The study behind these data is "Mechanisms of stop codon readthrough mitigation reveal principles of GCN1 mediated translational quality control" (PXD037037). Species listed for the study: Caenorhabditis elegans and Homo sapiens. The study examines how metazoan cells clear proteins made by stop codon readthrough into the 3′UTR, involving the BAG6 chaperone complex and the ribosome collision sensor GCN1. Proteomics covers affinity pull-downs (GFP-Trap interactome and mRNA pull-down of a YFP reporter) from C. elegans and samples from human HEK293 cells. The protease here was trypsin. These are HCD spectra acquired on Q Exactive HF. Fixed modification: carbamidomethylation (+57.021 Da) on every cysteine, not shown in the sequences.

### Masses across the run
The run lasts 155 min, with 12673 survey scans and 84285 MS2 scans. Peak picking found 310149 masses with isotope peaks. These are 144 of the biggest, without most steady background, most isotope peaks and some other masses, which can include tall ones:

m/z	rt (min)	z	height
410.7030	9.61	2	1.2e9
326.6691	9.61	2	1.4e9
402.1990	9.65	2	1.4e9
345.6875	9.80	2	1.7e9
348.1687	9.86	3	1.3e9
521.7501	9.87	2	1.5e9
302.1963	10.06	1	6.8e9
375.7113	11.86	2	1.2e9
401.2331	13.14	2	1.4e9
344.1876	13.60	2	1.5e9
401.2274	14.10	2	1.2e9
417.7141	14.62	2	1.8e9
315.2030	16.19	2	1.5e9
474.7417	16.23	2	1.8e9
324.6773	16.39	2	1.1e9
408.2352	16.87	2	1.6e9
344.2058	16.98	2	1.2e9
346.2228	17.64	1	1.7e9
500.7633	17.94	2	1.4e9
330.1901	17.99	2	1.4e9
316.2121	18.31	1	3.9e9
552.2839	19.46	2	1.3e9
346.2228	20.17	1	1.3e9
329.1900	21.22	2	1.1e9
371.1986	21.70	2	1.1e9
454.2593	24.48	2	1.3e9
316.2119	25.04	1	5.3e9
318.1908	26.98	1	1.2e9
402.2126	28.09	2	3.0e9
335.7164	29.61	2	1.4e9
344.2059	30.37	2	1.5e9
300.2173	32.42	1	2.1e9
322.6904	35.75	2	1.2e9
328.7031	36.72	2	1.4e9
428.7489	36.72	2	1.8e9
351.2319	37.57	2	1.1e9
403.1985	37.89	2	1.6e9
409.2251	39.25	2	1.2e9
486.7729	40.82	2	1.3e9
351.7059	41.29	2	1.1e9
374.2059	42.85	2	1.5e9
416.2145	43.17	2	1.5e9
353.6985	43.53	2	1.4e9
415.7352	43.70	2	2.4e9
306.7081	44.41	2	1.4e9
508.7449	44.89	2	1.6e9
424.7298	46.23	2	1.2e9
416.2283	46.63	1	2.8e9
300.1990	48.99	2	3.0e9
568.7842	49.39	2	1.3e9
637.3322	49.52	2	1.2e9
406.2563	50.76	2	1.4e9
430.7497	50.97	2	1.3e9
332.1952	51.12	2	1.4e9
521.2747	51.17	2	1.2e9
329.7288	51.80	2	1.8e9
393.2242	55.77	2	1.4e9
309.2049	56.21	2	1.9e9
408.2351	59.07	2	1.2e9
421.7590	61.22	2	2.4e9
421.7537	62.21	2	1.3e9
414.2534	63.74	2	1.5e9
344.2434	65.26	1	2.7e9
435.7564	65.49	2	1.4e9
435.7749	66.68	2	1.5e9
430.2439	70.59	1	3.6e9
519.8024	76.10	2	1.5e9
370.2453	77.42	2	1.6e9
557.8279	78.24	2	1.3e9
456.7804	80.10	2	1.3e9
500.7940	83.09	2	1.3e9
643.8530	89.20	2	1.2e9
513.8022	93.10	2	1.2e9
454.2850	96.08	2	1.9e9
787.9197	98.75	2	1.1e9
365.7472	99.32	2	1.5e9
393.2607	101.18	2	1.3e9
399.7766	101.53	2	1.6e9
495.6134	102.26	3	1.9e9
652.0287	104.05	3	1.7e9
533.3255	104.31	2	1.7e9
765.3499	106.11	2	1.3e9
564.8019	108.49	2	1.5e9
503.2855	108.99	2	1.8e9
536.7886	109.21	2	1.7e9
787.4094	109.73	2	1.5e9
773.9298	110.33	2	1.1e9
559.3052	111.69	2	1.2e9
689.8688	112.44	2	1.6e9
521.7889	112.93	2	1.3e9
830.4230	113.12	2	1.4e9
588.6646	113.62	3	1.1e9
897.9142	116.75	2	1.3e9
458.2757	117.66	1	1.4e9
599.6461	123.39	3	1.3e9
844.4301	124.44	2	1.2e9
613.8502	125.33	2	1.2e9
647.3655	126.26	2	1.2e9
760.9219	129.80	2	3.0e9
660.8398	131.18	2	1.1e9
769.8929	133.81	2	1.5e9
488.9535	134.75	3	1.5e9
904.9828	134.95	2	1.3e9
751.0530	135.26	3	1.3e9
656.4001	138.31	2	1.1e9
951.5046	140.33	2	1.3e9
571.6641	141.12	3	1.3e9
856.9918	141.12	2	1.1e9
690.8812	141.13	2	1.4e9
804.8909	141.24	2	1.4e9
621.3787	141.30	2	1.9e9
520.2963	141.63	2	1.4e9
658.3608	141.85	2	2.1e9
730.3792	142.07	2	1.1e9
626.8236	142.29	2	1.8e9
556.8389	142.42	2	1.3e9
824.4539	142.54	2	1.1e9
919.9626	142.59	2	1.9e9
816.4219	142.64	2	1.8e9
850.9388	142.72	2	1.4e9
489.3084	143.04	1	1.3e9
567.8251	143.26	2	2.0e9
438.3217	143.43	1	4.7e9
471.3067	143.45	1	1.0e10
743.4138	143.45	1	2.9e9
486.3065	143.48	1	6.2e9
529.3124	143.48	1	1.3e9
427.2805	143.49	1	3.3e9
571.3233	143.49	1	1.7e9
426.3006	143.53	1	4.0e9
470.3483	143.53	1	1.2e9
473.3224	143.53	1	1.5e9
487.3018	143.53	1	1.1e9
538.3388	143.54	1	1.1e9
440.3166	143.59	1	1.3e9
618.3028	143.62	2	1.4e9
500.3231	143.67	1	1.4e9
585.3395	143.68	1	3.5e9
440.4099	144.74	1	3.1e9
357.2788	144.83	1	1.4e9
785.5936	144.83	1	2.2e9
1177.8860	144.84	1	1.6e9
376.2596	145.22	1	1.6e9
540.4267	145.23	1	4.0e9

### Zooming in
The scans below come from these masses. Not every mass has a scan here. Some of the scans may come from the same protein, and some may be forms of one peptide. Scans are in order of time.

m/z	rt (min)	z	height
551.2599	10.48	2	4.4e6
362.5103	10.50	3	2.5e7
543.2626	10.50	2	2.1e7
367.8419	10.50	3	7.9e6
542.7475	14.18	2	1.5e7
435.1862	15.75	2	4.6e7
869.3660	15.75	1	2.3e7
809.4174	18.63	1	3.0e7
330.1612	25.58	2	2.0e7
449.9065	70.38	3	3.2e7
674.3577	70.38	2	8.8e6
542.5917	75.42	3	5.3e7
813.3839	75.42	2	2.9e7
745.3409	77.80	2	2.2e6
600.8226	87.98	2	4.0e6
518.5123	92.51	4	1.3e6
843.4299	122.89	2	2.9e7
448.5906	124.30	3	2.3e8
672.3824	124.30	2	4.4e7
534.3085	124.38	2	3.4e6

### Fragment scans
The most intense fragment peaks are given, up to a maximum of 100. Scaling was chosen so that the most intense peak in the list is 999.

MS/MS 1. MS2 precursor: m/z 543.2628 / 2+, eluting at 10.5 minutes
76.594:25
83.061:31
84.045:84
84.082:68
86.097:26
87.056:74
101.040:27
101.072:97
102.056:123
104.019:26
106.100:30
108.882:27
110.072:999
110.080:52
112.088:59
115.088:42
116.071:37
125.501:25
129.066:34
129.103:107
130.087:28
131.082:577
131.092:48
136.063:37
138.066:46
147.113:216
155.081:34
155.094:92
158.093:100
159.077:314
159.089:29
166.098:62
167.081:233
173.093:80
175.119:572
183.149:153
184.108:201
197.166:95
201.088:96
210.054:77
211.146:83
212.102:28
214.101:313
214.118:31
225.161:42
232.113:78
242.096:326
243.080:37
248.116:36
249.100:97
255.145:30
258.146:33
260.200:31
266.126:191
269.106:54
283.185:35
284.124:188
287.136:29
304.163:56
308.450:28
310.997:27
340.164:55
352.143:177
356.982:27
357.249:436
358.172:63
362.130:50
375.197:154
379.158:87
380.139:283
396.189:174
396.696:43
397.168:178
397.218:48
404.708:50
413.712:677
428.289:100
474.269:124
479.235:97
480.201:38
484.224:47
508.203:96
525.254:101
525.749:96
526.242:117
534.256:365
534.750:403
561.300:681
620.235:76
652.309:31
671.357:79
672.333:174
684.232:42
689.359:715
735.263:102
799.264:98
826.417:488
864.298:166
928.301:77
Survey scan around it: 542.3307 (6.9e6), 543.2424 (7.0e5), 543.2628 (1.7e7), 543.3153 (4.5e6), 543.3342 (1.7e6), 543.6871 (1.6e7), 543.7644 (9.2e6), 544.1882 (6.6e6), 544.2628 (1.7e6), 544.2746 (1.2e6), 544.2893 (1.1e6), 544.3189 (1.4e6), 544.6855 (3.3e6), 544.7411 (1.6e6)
Interpreted peaks: 84.045 -> E-H2O immonium; 101.072 -> a1; 102.056 -> E immonium; 110.072 -> H immonium; 112.088 -> R-NH3 immonium; 158.093 -> y1-NH3; 173.093 -> AE-CO internal; 175.119 -> y1; 201.088 -> AE internal; 232.113 -> a2; 242.096 -> b2-H2O; 243.080 -> b2-NH3; 258.146 -> SVA internal; 266.126 -> HQ internal; 269.106 -> MH internal; 287.136 -> y2-NH3; 304.163 -> y2; 358.172 -> y3-NH3; 375.197 -> y3; 379.158 -> b3-H2O; 380.139 -> b3-NH3; 397.168 -> b3; 404.708 -> y7-H2O²⁺; 413.712 -> y7²⁺; 474.269 -> y4; 479.235 -> y8²⁺; 508.203 -> b4-NH3; 534.256 -> prec-H2O²⁺; 534.750 -> prec-NH3²⁺; 561.300 -> y5; 672.333 -> y6-NH3; 689.359 -> y6; 826.417 -> y7
Proposed peptide: QMHQSVAER
Conf.: very high, 99%
Protein: Succinate dehydrogenase [ubiquinone] iron-sulfur subunit, mitochondrial (sdhb-1, Q09545)

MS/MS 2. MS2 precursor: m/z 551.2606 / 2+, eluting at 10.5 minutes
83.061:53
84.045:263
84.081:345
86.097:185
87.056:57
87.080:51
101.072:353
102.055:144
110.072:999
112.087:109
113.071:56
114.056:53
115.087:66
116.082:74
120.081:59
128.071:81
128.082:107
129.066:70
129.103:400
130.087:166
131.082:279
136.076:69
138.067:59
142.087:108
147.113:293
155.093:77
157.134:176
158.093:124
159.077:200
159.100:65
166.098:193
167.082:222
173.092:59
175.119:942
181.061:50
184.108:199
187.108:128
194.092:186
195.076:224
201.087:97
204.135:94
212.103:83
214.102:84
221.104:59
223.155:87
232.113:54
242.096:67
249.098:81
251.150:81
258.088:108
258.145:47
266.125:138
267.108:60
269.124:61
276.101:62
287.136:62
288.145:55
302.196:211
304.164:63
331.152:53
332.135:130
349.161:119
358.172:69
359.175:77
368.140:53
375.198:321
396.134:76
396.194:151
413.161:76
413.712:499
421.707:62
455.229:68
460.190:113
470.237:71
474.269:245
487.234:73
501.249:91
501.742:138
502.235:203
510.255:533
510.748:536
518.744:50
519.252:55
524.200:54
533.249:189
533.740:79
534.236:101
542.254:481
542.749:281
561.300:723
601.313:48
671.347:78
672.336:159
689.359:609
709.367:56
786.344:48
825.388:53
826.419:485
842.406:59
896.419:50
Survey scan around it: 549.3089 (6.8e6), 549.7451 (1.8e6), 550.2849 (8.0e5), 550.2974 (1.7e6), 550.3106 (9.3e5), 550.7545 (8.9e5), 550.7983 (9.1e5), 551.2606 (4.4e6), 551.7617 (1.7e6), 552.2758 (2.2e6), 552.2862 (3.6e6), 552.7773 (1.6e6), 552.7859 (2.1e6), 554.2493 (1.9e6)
Compared with scan 1, this peptide measures about 16.00 Da heavier. Recurring here: scan 1's y1, y2, y3, y4, y5, y6, y7 and y7²⁺. Shifted by that mass, divided by the ion's charge: that scan's b3 to 413.161, y8²⁺ to 487.234.
Interpreted peaks: 84.045 -> E-H2O immonium; 101.072 -> a1; 102.055 -> E immonium; 110.072 -> H immonium; 112.087 -> R-NH3 immonium; 158.093 -> y1-NH3; 173.092 -> AE-CO internal; 175.119 -> y1; 187.108 -> SV internal; 201.087 -> AE internal; 212.103 -> b2-CH4SO; 258.088 -> b2-H2O; 258.145 -> SVA internal; 266.125 -> HQ internal; 276.101 -> b2; 287.136 -> y2-NH3; 304.164 -> y2; 349.161 -> b3-CH4SO; 358.172 -> y3-NH3; 375.198 -> y3; 396.134 -> b3-NH3; 413.161 -> b3; 413.712 -> y7²⁺; 455.229 -> y8-CH4SO²⁺; 474.269 -> y4; 487.234 -> y8²⁺; 542.254 -> prec-H2O²⁺; 542.749 -> prec-NH3²⁺; 561.300 -> y5; 671.347 -> y6-H2O; 672.336 -> y6-NH3; 689.359 -> y6; 826.419 -> y7
Proposed peptide: QM(ox)HQSVAER
Conf.: very high, 99%
Protein: Succinate dehydrogenase [ubiquinone] iron-sulfur subunit, mitochondrial (sdhb-1, Q09545)

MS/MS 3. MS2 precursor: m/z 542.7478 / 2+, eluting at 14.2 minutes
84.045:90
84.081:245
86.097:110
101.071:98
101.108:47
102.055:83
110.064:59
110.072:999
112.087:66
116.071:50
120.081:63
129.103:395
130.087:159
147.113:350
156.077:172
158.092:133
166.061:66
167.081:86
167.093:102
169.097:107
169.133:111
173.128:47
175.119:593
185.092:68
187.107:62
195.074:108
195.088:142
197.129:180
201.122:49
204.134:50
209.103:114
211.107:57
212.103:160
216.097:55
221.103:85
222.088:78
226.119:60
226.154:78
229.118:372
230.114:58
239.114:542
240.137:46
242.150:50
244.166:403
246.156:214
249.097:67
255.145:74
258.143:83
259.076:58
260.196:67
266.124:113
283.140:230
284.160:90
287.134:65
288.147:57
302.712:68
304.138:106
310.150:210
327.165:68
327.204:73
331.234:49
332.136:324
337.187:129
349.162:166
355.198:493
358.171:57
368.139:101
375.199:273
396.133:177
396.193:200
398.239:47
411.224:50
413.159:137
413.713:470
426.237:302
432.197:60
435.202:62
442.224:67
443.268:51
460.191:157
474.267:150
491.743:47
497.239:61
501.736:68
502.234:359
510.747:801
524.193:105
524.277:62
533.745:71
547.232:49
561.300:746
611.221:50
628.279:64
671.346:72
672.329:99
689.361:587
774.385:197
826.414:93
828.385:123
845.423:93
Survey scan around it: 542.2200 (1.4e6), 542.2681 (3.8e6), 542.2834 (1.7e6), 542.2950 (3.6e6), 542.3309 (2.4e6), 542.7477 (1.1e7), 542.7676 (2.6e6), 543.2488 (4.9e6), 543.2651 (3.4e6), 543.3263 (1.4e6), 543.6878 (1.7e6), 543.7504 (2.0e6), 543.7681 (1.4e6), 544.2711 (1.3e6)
Against scan 2, this peptide measures about 17.03 Da lighter. Shared peaks include that scan's y1, y3, y4, y5, y6, y7 and y7²⁺. Shifted by that mass: scan 2's b2 to 259.076, b3 to 396.133.
Interpreted peaks: 84.045 -> a1; 101.071 -> Q immonium; 102.055 -> E immonium; 110.072 -> H immonium; 112.087 -> R-NH3 immonium; 158.092 -> y1-NH3; 175.119 -> y1; 258.143 -> SVA internal; 259.076 -> b2; 287.134 -> y2-NH3; 332.136 -> b3-CH4SO; 358.171 -> y3-NH3; 368.139 -> a3; 375.199 -> y3; 396.133 -> b3; 413.159 -> M(ox)HQ internal; 413.713 -> y7²⁺; 460.191 -> b4-CH4SO; 474.267 -> y4; 510.747 -> prec-CH4SO²⁺; 524.193 -> b4; 533.745 -> prec-H2O²⁺; 561.300 -> y5; 611.221 -> b5; 671.346 -> y6-H2O; 672.329 -> y6-NH3; 689.361 -> y6; 826.414 -> y7
Proposed peptide: (pyro)-QM(ox)HQSVAER
Conf.: very high, 99%
Protein: Succinate dehydrogenase [ubiquinone] iron-sulfur subunit, mitochondrial (sdhb-1, Q09545)

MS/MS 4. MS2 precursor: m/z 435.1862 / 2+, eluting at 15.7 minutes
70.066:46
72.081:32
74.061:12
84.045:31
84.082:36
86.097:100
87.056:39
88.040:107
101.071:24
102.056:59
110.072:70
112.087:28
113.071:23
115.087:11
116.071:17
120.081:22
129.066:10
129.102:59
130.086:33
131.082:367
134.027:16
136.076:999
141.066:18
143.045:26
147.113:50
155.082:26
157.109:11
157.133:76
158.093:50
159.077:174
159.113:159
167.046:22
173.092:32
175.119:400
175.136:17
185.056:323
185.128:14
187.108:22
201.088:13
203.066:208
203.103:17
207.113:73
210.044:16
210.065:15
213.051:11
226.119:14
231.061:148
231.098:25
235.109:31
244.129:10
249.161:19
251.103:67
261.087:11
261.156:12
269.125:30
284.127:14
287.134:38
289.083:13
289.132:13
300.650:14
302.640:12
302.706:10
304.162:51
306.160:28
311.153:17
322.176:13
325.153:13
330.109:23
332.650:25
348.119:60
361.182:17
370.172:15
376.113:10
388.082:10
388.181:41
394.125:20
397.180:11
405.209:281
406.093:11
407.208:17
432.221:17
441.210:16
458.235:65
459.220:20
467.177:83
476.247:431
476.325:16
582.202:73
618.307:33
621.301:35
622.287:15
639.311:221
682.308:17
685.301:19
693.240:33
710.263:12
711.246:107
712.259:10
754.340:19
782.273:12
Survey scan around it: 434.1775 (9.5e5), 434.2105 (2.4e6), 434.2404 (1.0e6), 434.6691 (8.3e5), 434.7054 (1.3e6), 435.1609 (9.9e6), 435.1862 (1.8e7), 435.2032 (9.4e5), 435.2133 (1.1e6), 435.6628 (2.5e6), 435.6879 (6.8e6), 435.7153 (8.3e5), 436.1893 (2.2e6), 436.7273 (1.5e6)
Interpreted peaks: 74.061 -> T immonium; 84.045 -> E-H2O immonium; 88.040 -> a1; 102.056 -> E immonium; 112.087 -> R-NH3 immonium; 136.076 -> Y immonium; 155.082 -> AT-H2O internal; 157.109 -> y1-H2O; 158.093 -> y1-NH3; 173.092 -> AT internal; 175.119 -> y1; 203.066 -> a2; 203.103 -> TE-CO internal; 207.113 -> YA-CO internal; 213.051 -> b2-H2O; 231.061 -> b2; 231.098 -> TE internal; 235.109 -> YA internal; 287.134 -> y2-NH3; 304.162 -> y2; 311.153 -> y5-H2O²⁺; 376.113 -> b3-H2O; 388.181 -> y3-NH3; 394.125 -> b3; 405.209 -> y3; 458.235 -> y4-H2O; 459.220 -> y4-NH3; 476.247 -> y4; 621.301 -> y5-H2O; 622.287 -> y5-NH3; 639.311 -> y5; 754.340 -> y6
Proposed peptide: DDYATER
Conf.: very high, 99%
Protein: Succinate dehydrogenase [ubiquinone] iron-sulfur subunit, mitochondrial (sdhb-1, Q09545)

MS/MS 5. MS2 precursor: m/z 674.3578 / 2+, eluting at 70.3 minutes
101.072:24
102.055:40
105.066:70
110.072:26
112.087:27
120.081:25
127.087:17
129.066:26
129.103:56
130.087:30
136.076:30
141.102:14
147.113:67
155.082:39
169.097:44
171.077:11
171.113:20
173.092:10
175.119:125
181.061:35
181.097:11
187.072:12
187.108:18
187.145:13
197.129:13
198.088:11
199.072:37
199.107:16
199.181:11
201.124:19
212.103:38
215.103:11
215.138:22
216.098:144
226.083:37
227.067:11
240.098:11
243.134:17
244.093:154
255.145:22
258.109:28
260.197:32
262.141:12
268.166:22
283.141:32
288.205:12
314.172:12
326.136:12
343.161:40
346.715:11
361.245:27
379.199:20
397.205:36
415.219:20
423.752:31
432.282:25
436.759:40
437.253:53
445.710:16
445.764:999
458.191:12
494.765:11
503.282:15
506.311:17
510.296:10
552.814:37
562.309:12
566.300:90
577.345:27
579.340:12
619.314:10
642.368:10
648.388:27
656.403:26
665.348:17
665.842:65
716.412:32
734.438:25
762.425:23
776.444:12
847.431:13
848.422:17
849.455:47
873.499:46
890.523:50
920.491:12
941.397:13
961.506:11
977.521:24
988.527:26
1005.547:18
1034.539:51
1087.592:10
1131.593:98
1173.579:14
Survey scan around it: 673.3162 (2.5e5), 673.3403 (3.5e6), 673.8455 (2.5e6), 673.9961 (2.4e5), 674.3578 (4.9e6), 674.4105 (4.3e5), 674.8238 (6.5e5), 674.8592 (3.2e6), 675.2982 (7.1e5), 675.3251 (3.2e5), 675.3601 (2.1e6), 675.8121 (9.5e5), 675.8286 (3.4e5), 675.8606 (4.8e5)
Interpreted peaks: 102.055 -> E immonium; 112.087 -> R-NH3 immonium; 120.081 -> F immonium; 171.113 -> PT-CO internal; 175.119 -> y1; 181.097 -> PT-H2O internal; 187.108 -> VD-CO internal; 187.145 -> TL-CO internal; 197.129 -> TL-H2O internal; 199.107 -> PT internal; 215.103 -> VD internal; 215.138 -> TL internal; 216.098 -> a2; 226.083 -> b2-H2O; 227.067 -> b2-NH3; 244.093 -> b2; 326.136 -> b3-NH3; 343.161 -> b3; 346.715 -> y5²⁺; 436.759 -> y7-H2O²⁺; 437.253 -> y7-NH3²⁺; 445.764 -> y7²⁺; 458.191 -> b4; 494.765 -> y8-NH3²⁺; 503.282 -> y8²⁺; 552.814 -> y9²⁺; 562.309 -> y4-NH3; 579.340 -> y4; 665.348 -> prec-H2O²⁺; 665.842 -> prec-NH3²⁺; 716.412 -> PTLTFR internal; 776.444 -> y6-NH3; 873.499 -> y7-NH3; 890.523 -> y7; 988.527 -> y8-NH3; 1005.547 -> y8; 1087.592 -> y9-NH3; 1173.579 -> b10
Proposed peptide: NEVDPTLTFRR
Conf.: very high, 99%
Protein: Succinate dehydrogenase [ubiquinone] iron-sulfur subunit, mitochondrial (sdhb-1, Q09545)

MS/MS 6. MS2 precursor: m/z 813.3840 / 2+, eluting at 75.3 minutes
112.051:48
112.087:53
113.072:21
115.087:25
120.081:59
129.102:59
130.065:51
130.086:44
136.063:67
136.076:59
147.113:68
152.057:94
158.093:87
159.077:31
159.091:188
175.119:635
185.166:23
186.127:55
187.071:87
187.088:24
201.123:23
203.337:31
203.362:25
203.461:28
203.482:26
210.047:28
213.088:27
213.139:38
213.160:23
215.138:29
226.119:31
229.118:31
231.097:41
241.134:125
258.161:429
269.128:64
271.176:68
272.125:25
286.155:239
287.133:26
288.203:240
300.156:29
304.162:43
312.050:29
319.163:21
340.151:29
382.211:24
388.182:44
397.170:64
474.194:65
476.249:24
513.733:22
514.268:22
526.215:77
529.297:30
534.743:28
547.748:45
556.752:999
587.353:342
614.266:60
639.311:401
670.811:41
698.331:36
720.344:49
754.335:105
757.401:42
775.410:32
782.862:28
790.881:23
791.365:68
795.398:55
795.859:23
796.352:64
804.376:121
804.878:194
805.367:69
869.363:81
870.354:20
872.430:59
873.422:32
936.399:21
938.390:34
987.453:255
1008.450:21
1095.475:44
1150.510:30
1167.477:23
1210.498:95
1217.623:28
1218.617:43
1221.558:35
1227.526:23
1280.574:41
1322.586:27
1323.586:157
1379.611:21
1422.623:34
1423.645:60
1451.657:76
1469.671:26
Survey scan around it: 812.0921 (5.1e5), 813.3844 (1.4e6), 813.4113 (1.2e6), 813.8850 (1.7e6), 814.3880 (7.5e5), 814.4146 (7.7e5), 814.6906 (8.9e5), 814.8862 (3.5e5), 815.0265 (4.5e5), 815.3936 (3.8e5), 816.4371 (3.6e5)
Against scan 4, this peptide measures about 756.40 Da heavier. Shared peaks include scan 4's y1, y2, y4, y5 and y6. Shifted by that mass: scan 4's b2 to 987.453 (b8 here), b3 to 1150.510 (b9 here).
Interpreted peaks: 112.087 -> R-NH3 immonium; 136.076 -> Y immonium; 158.093 -> y1-NH3; 159.091 -> W immonium; 175.119 -> y1; 185.166 -> VI-CO internal; 201.123 -> ID-CO internal; 213.088 -> TE-H2O internal; 213.160 -> VI internal; 229.118 -> ID internal; 231.097 -> TE internal; 258.161 -> a2; 286.155 -> b2; 287.133 -> y2-NH3; 304.162 -> y2; 388.182 -> y3-NH3; 474.194 -> DSRD internal; 476.249 -> y4; 514.268 -> b4; 547.748 -> y9-H2O²⁺; 556.752 -> y9²⁺; 614.266 -> y10²⁺; 639.311 -> y5; 670.811 -> y11²⁺; 720.344 -> y12²⁺; 754.335 -> y6; 757.401 -> b6; 804.376 -> prec-H2O²⁺; 804.878 -> prec-NH3²⁺; 869.363 -> y7; 872.430 -> b7; 987.453 -> b8; 1008.450 -> y8-NH3; 1095.475 -> y9-NH3; 1150.510 -> b9; 1210.498 -> y10-NH3; 1221.558 -> b10; 1227.526 -> y10; 1323.586 -> y11-NH3; 1423.645 -> a12; 1451.657 -> b12
Proposed peptide: WVIDSRDDYATER
Conf.: very high, 99%
Protein: Succinate dehydrogenase [ubiquinone] iron-sulfur subunit, mitochondrial (sdhb-1, Q09545)

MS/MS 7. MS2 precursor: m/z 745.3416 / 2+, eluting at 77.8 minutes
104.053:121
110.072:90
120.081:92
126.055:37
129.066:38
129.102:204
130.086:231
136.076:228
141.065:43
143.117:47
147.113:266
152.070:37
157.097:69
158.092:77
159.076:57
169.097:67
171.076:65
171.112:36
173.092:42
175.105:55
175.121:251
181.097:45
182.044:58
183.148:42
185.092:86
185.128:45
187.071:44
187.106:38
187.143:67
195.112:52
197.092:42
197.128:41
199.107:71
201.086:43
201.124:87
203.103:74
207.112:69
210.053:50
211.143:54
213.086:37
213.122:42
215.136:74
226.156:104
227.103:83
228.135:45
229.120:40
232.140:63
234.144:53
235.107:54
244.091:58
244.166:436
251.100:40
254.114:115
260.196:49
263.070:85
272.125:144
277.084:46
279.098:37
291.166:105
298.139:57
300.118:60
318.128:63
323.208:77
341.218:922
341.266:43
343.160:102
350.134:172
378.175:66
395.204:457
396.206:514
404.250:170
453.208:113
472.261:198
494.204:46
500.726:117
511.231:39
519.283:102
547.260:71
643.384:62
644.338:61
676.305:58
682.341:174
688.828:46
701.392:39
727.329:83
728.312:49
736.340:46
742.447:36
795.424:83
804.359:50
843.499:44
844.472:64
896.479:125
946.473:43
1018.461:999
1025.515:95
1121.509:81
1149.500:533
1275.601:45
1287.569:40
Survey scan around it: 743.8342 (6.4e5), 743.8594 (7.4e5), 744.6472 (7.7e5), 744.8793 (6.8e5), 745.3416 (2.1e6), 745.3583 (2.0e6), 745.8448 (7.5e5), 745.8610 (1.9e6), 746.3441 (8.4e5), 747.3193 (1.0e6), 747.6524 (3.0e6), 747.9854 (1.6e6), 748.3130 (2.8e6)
Interpreted peaks: 104.053 -> M immonium; 129.102 -> y1-H2O; 130.086 -> y1-NH3; 136.076 -> Y immonium; 147.113 -> y1; 175.105 -> a2; 185.092 -> b2-H2O; 203.103 -> b2; 234.144 -> y2; 291.166 -> y3; 300.118 -> b3-H2O; 318.128 -> b3; 404.250 -> y4; 519.283 -> y5; 682.341 -> y6; 736.340 -> prec-H2O²⁺; 795.424 -> y7; 896.479 -> y8; 1025.515 -> y9; 1287.569 -> y11
Proposed peptide: TTDM(ox)ETIYDLGSK
Conf.: very high, 99%
Protein: RuvB-like 2 (ruvb-2, Q9GZH2)

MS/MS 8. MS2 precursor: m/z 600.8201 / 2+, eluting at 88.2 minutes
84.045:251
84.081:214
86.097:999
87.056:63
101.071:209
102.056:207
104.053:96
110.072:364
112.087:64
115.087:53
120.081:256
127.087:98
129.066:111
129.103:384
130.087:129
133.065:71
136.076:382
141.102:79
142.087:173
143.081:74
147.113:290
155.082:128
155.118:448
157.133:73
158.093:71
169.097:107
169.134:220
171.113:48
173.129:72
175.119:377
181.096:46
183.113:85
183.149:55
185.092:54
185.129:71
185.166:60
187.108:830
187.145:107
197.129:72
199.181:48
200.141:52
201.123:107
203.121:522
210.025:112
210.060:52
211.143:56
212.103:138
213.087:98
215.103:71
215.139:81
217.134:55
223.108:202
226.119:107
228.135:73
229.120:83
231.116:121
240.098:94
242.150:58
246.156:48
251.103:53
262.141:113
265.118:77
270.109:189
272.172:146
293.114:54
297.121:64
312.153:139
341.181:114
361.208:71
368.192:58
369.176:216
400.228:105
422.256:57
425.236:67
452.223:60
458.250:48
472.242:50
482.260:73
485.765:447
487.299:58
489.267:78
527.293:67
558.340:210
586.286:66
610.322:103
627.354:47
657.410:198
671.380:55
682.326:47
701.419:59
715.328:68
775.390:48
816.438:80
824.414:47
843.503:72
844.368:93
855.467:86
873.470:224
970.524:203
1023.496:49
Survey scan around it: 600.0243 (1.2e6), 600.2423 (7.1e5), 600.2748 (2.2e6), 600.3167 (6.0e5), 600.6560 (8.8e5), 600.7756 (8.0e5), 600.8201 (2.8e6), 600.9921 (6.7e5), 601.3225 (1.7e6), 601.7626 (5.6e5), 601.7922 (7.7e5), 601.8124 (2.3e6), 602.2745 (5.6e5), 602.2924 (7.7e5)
Interpreted peaks: 84.045 -> Q-NH3 immonium; 84.081 -> K-NH3 immonium; 86.097 -> L/I immonium; 101.071 -> Q immonium; 104.053 -> M immonium; 129.103 -> y1-H2O; 130.087 -> y1-NH3; 147.113 -> y1; 203.121 -> a2; 231.116 -> b2; 262.141 -> y2; 270.109 -> PGD internal; 361.208 -> y3; 369.176 -> PGDV internal; 472.242 -> y4-NH3; 482.260 -> PGDVI internal; 485.765 -> y9²⁺; 489.267 -> y4; 610.322 -> PGDVIQ internal; 701.419 -> y6; 873.470 -> y8; 970.524 -> y9
Proposed peptide: VMPGDVIQVDK
Conf.: very high, 99%
Protein: RuvB-like 2 (ruvb-2, Q9GZH2)

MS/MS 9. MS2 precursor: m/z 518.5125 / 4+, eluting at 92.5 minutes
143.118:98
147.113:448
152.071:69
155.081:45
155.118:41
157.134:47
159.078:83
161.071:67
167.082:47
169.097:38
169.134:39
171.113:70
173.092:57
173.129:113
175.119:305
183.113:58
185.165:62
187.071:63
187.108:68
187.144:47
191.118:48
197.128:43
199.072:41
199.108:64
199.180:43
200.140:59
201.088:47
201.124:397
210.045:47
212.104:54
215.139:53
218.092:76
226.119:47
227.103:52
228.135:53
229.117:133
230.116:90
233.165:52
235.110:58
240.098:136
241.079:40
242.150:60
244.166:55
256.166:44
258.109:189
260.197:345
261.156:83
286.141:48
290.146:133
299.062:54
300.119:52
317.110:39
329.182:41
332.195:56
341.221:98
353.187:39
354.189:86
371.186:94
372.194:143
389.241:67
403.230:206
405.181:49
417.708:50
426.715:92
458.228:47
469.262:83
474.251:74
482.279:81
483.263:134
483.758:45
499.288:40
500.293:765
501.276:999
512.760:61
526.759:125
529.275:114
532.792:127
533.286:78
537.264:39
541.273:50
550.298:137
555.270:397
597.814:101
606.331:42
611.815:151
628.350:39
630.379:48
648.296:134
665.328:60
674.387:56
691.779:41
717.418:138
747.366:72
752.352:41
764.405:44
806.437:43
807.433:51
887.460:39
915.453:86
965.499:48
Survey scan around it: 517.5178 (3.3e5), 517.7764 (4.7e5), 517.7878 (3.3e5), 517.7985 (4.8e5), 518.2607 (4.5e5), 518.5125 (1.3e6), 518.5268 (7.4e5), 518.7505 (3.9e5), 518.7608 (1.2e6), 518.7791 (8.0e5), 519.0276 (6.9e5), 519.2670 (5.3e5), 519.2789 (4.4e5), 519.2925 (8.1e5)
Interpreted peaks: 175.119 -> y1; 290.146 -> y2; 403.230 -> y3; 458.228 -> b9²⁺; 501.276 -> a5; 526.759 -> b10²⁺; 529.275 -> b5; 550.298 -> y4; 555.270 -> b11²⁺; 611.815 -> b12²⁺; 628.350 -> b6; 648.296 -> y5-NH3; 665.328 -> y5; 752.352 -> y6; 887.460 -> a9; 915.453 -> b9
Proposed peptide: VRGTDVESAHGIPSDFLDR
Conf.: very high, 99%
Protein: RuvB-like 2 (ruvb-2, Q9GZH2)

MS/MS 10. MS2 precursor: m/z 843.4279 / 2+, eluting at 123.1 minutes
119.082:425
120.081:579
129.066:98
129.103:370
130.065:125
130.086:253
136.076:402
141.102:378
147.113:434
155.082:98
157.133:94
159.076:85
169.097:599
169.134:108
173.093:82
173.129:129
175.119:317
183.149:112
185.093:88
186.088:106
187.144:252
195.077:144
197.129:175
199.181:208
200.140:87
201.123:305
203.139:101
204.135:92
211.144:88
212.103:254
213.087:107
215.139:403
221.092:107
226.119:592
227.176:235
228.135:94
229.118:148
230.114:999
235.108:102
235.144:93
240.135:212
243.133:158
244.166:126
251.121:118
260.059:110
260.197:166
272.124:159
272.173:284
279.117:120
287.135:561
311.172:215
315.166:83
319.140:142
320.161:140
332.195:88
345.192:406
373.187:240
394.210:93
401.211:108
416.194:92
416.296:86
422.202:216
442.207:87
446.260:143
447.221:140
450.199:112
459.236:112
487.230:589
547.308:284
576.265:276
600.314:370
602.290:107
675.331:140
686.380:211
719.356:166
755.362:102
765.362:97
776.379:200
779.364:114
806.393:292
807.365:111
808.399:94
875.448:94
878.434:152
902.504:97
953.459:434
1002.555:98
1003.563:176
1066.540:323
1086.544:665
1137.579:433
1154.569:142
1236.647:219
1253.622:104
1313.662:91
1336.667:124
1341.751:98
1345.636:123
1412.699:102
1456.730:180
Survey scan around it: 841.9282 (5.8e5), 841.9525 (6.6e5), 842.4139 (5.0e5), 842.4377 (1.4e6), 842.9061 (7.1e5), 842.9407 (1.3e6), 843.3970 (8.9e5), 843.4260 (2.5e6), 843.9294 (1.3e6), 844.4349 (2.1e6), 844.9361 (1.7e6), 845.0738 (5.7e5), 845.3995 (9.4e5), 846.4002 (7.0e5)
Interpreted peaks: 120.081 -> F immonium; 129.103 -> y1-H2O; 130.086 -> y1-NH3; 136.076 -> Y immonium; 147.113 -> y1; 212.103 -> b2-H2O; 213.087 -> b2-NH3; 230.114 -> b2; 260.197 -> y2; 287.135 -> b3; 320.161 -> GYV internal; 332.195 -> ALF internal; 422.202 -> a4; 446.260 -> y4; 450.199 -> b4; 547.308 -> y5; 602.290 -> b6-H2O; 719.356 -> y7; 806.393 -> y8; 953.459 -> y9; 1066.540 -> y10; 1137.579 -> y11; 1236.647 -> y12; 1456.730 -> y14
Proposed peptide: TQGYVALFSGDTGEIK
Conf.: very high, 99%
Protein: RuvB-like 2 (ruvb-2, Q9GZH2)

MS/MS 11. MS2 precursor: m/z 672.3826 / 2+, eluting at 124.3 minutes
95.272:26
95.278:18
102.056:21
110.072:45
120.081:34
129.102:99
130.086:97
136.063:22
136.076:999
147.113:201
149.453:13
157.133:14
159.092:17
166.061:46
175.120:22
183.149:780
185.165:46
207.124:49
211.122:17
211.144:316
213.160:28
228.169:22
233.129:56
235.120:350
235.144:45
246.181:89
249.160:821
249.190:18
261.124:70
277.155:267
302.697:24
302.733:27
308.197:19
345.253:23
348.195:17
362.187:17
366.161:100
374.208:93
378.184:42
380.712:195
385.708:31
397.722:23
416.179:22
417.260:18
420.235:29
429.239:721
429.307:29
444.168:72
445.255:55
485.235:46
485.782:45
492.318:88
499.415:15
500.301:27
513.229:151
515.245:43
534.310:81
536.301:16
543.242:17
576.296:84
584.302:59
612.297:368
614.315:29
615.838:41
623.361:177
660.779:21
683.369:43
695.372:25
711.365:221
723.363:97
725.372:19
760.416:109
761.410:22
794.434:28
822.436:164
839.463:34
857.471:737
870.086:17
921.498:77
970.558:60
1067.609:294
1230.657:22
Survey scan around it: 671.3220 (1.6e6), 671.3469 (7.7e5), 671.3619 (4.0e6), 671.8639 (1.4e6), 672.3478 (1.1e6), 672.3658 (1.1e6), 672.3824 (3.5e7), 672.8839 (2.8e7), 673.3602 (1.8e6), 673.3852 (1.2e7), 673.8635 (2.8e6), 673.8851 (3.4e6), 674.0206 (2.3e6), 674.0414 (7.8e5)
Interpreted peaks: 110.072 -> H immonium; 120.081 -> F immonium; 129.102 -> y1-H2O; 130.086 -> y1-NH3; 136.076 -> Y immonium; 147.113 -> y1; 183.149 -> PL-CO internal; 207.124 -> PH-CO internal; 211.144 -> PL internal; 228.169 -> y2-H2O; 233.129 -> YP-CO internal; 235.120 -> PH internal; 246.181 -> y2; 249.160 -> a2; 261.124 -> YP internal; 277.155 -> b2; 308.197 -> PLP internal; 345.253 -> y3; 366.161 -> PHM internal; 374.208 -> b3; 378.184 -> MFV internal; 380.712 -> y6²⁺; 429.239 -> y7²⁺; 445.255 -> PLPH internal; 485.782 -> y8²⁺; 492.318 -> y4; 513.229 -> PHMF internal; 515.245 -> HMFV internal; 534.310 -> y9²⁺; 576.296 -> PLPHM internal; 612.297 -> PHMFV internal; 615.838 -> y10²⁺; 623.361 -> y5; 711.365 -> PHMFVV internal; 723.363 -> PLPHMF internal; 760.416 -> y6; 857.471 -> y7; 970.558 -> y8; 1067.609 -> y9
Proposed peptide: IYPLPHMFVVK
Conf.: very high, 99%
Protein: Succinate dehydrogenase [ubiquinone] iron-sulfur subunit, mitochondrial (sdhb-1, Q09545)

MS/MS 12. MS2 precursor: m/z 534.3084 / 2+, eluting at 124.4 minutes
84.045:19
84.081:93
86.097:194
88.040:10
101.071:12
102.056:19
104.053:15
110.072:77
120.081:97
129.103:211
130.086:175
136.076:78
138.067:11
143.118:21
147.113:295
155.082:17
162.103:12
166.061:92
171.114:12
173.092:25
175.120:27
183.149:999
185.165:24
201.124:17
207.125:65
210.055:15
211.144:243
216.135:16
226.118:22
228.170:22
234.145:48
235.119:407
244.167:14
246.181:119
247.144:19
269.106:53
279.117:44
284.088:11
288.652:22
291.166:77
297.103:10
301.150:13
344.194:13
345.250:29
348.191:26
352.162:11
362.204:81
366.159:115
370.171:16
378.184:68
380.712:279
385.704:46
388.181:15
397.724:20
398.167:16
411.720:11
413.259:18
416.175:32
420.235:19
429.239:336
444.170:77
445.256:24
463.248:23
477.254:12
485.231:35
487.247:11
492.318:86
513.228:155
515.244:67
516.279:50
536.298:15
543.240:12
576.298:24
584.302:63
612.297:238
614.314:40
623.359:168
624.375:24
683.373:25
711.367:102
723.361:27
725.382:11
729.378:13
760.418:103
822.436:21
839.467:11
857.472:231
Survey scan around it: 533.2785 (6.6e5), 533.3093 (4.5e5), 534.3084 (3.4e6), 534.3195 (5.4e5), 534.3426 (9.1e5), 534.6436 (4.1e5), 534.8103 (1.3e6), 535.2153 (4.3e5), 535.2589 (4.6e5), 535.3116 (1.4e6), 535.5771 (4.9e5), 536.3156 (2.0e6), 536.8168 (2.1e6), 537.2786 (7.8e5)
Relative to scan 11, this peptide measures about 276.15 Da lighter. Shared peaks include scan 11's y2, y3, y4, y5, y6, y6²⁺, y7 and y7²⁺.
Interpreted peaks: 84.081 -> K-NH3 immonium; 86.097 -> L/I immonium; 104.053 -> M immonium; 110.072 -> H immonium; 120.081 -> F immonium; 129.103 -> y1-H2O; 130.086 -> y1-NH3; 147.113 -> y1; 183.149 -> a2; 207.125 -> PH-CO internal; 211.144 -> b2; 228.170 -> y2-H2O; 235.119 -> PH internal; 246.181 -> y2; 247.144 -> FV internal; 269.106 -> HM internal; 279.117 -> MF internal; 288.652 -> b5²⁺; 345.250 -> y3; 366.159 -> PHM internal; 378.184 -> MFV internal; 380.712 -> y6²⁺; 411.720 -> b7²⁺; 416.175 -> HMF internal; 429.239 -> y7²⁺; 445.256 -> b4; 477.254 -> MFVV internal; 492.318 -> y4; 513.228 -> PHMF internal; 515.244 -> HMFV internal; 576.298 -> b5; 612.297 -> PHMFV internal; 623.359 -> y5; 711.367 -> PHMFVV internal; 723.361 -> b6; 760.418 -> y6; 822.436 -> b7; 857.472 -> y7
Proposed peptide: PLPHMFVVK
Conf.: very high, 99%
Protein: Succinate dehydrogenase [ubiquinone] iron-sulfur subunit, mitochondrial (sdhb-1, Q09545)

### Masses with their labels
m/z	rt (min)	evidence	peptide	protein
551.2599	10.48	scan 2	QM(ox)HQSVAER	sdhb-1
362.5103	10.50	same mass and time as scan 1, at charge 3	QMHQSVAER	sdhb-1
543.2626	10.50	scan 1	QMHQSVAER	sdhb-1
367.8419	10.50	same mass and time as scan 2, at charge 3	QM(ox)HQSVAER	sdhb-1
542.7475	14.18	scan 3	(pyro)-QM(ox)HQSVAER	sdhb-1
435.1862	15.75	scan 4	DDYATER	sdhb-1
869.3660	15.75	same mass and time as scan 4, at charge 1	DDYATER	sdhb-1
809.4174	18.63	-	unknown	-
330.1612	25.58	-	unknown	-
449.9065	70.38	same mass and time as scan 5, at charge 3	NEVDPTLTFRR	sdhb-1
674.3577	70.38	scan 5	NEVDPTLTFRR	sdhb-1
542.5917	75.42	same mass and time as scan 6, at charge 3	WVIDSRDDYATER	sdhb-1
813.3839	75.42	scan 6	WVIDSRDDYATER	sdhb-1
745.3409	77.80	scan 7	TTDM(ox)ETIYDLGSK	ruvb-2
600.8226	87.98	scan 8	VMPGDVIQVDK	ruvb-2
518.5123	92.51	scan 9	VRGTDVESAHGIPSDFLDR	ruvb-2
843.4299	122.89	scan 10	TQGYVALFSGDTGEIK	ruvb-2
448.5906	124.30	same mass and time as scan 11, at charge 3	IYPLPHMFVVK	sdhb-1
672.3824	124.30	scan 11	IYPLPHMFVVK	sdhb-1
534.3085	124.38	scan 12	PLPHMFVVK	sdhb-1

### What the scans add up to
- Scans 1, 2, 3, 4, 5, 6, 11 and 12: 6 peptides of Succinate dehydrogenase [ubiquinone] iron-sulfur subunit, mitochondrial (sdhb-1, Q09545). These scans cover residues 95-105, 141-151, 183-191 and 232-244 of its 298 residues.
- Scans 7, 8, 9 and 10: 4 peptides of RuvB-like 2 (ruvb-2, Q9GZH2). These scans cover residues 161-173, 183-193, 250-265 and 331-349 of its 448 residues.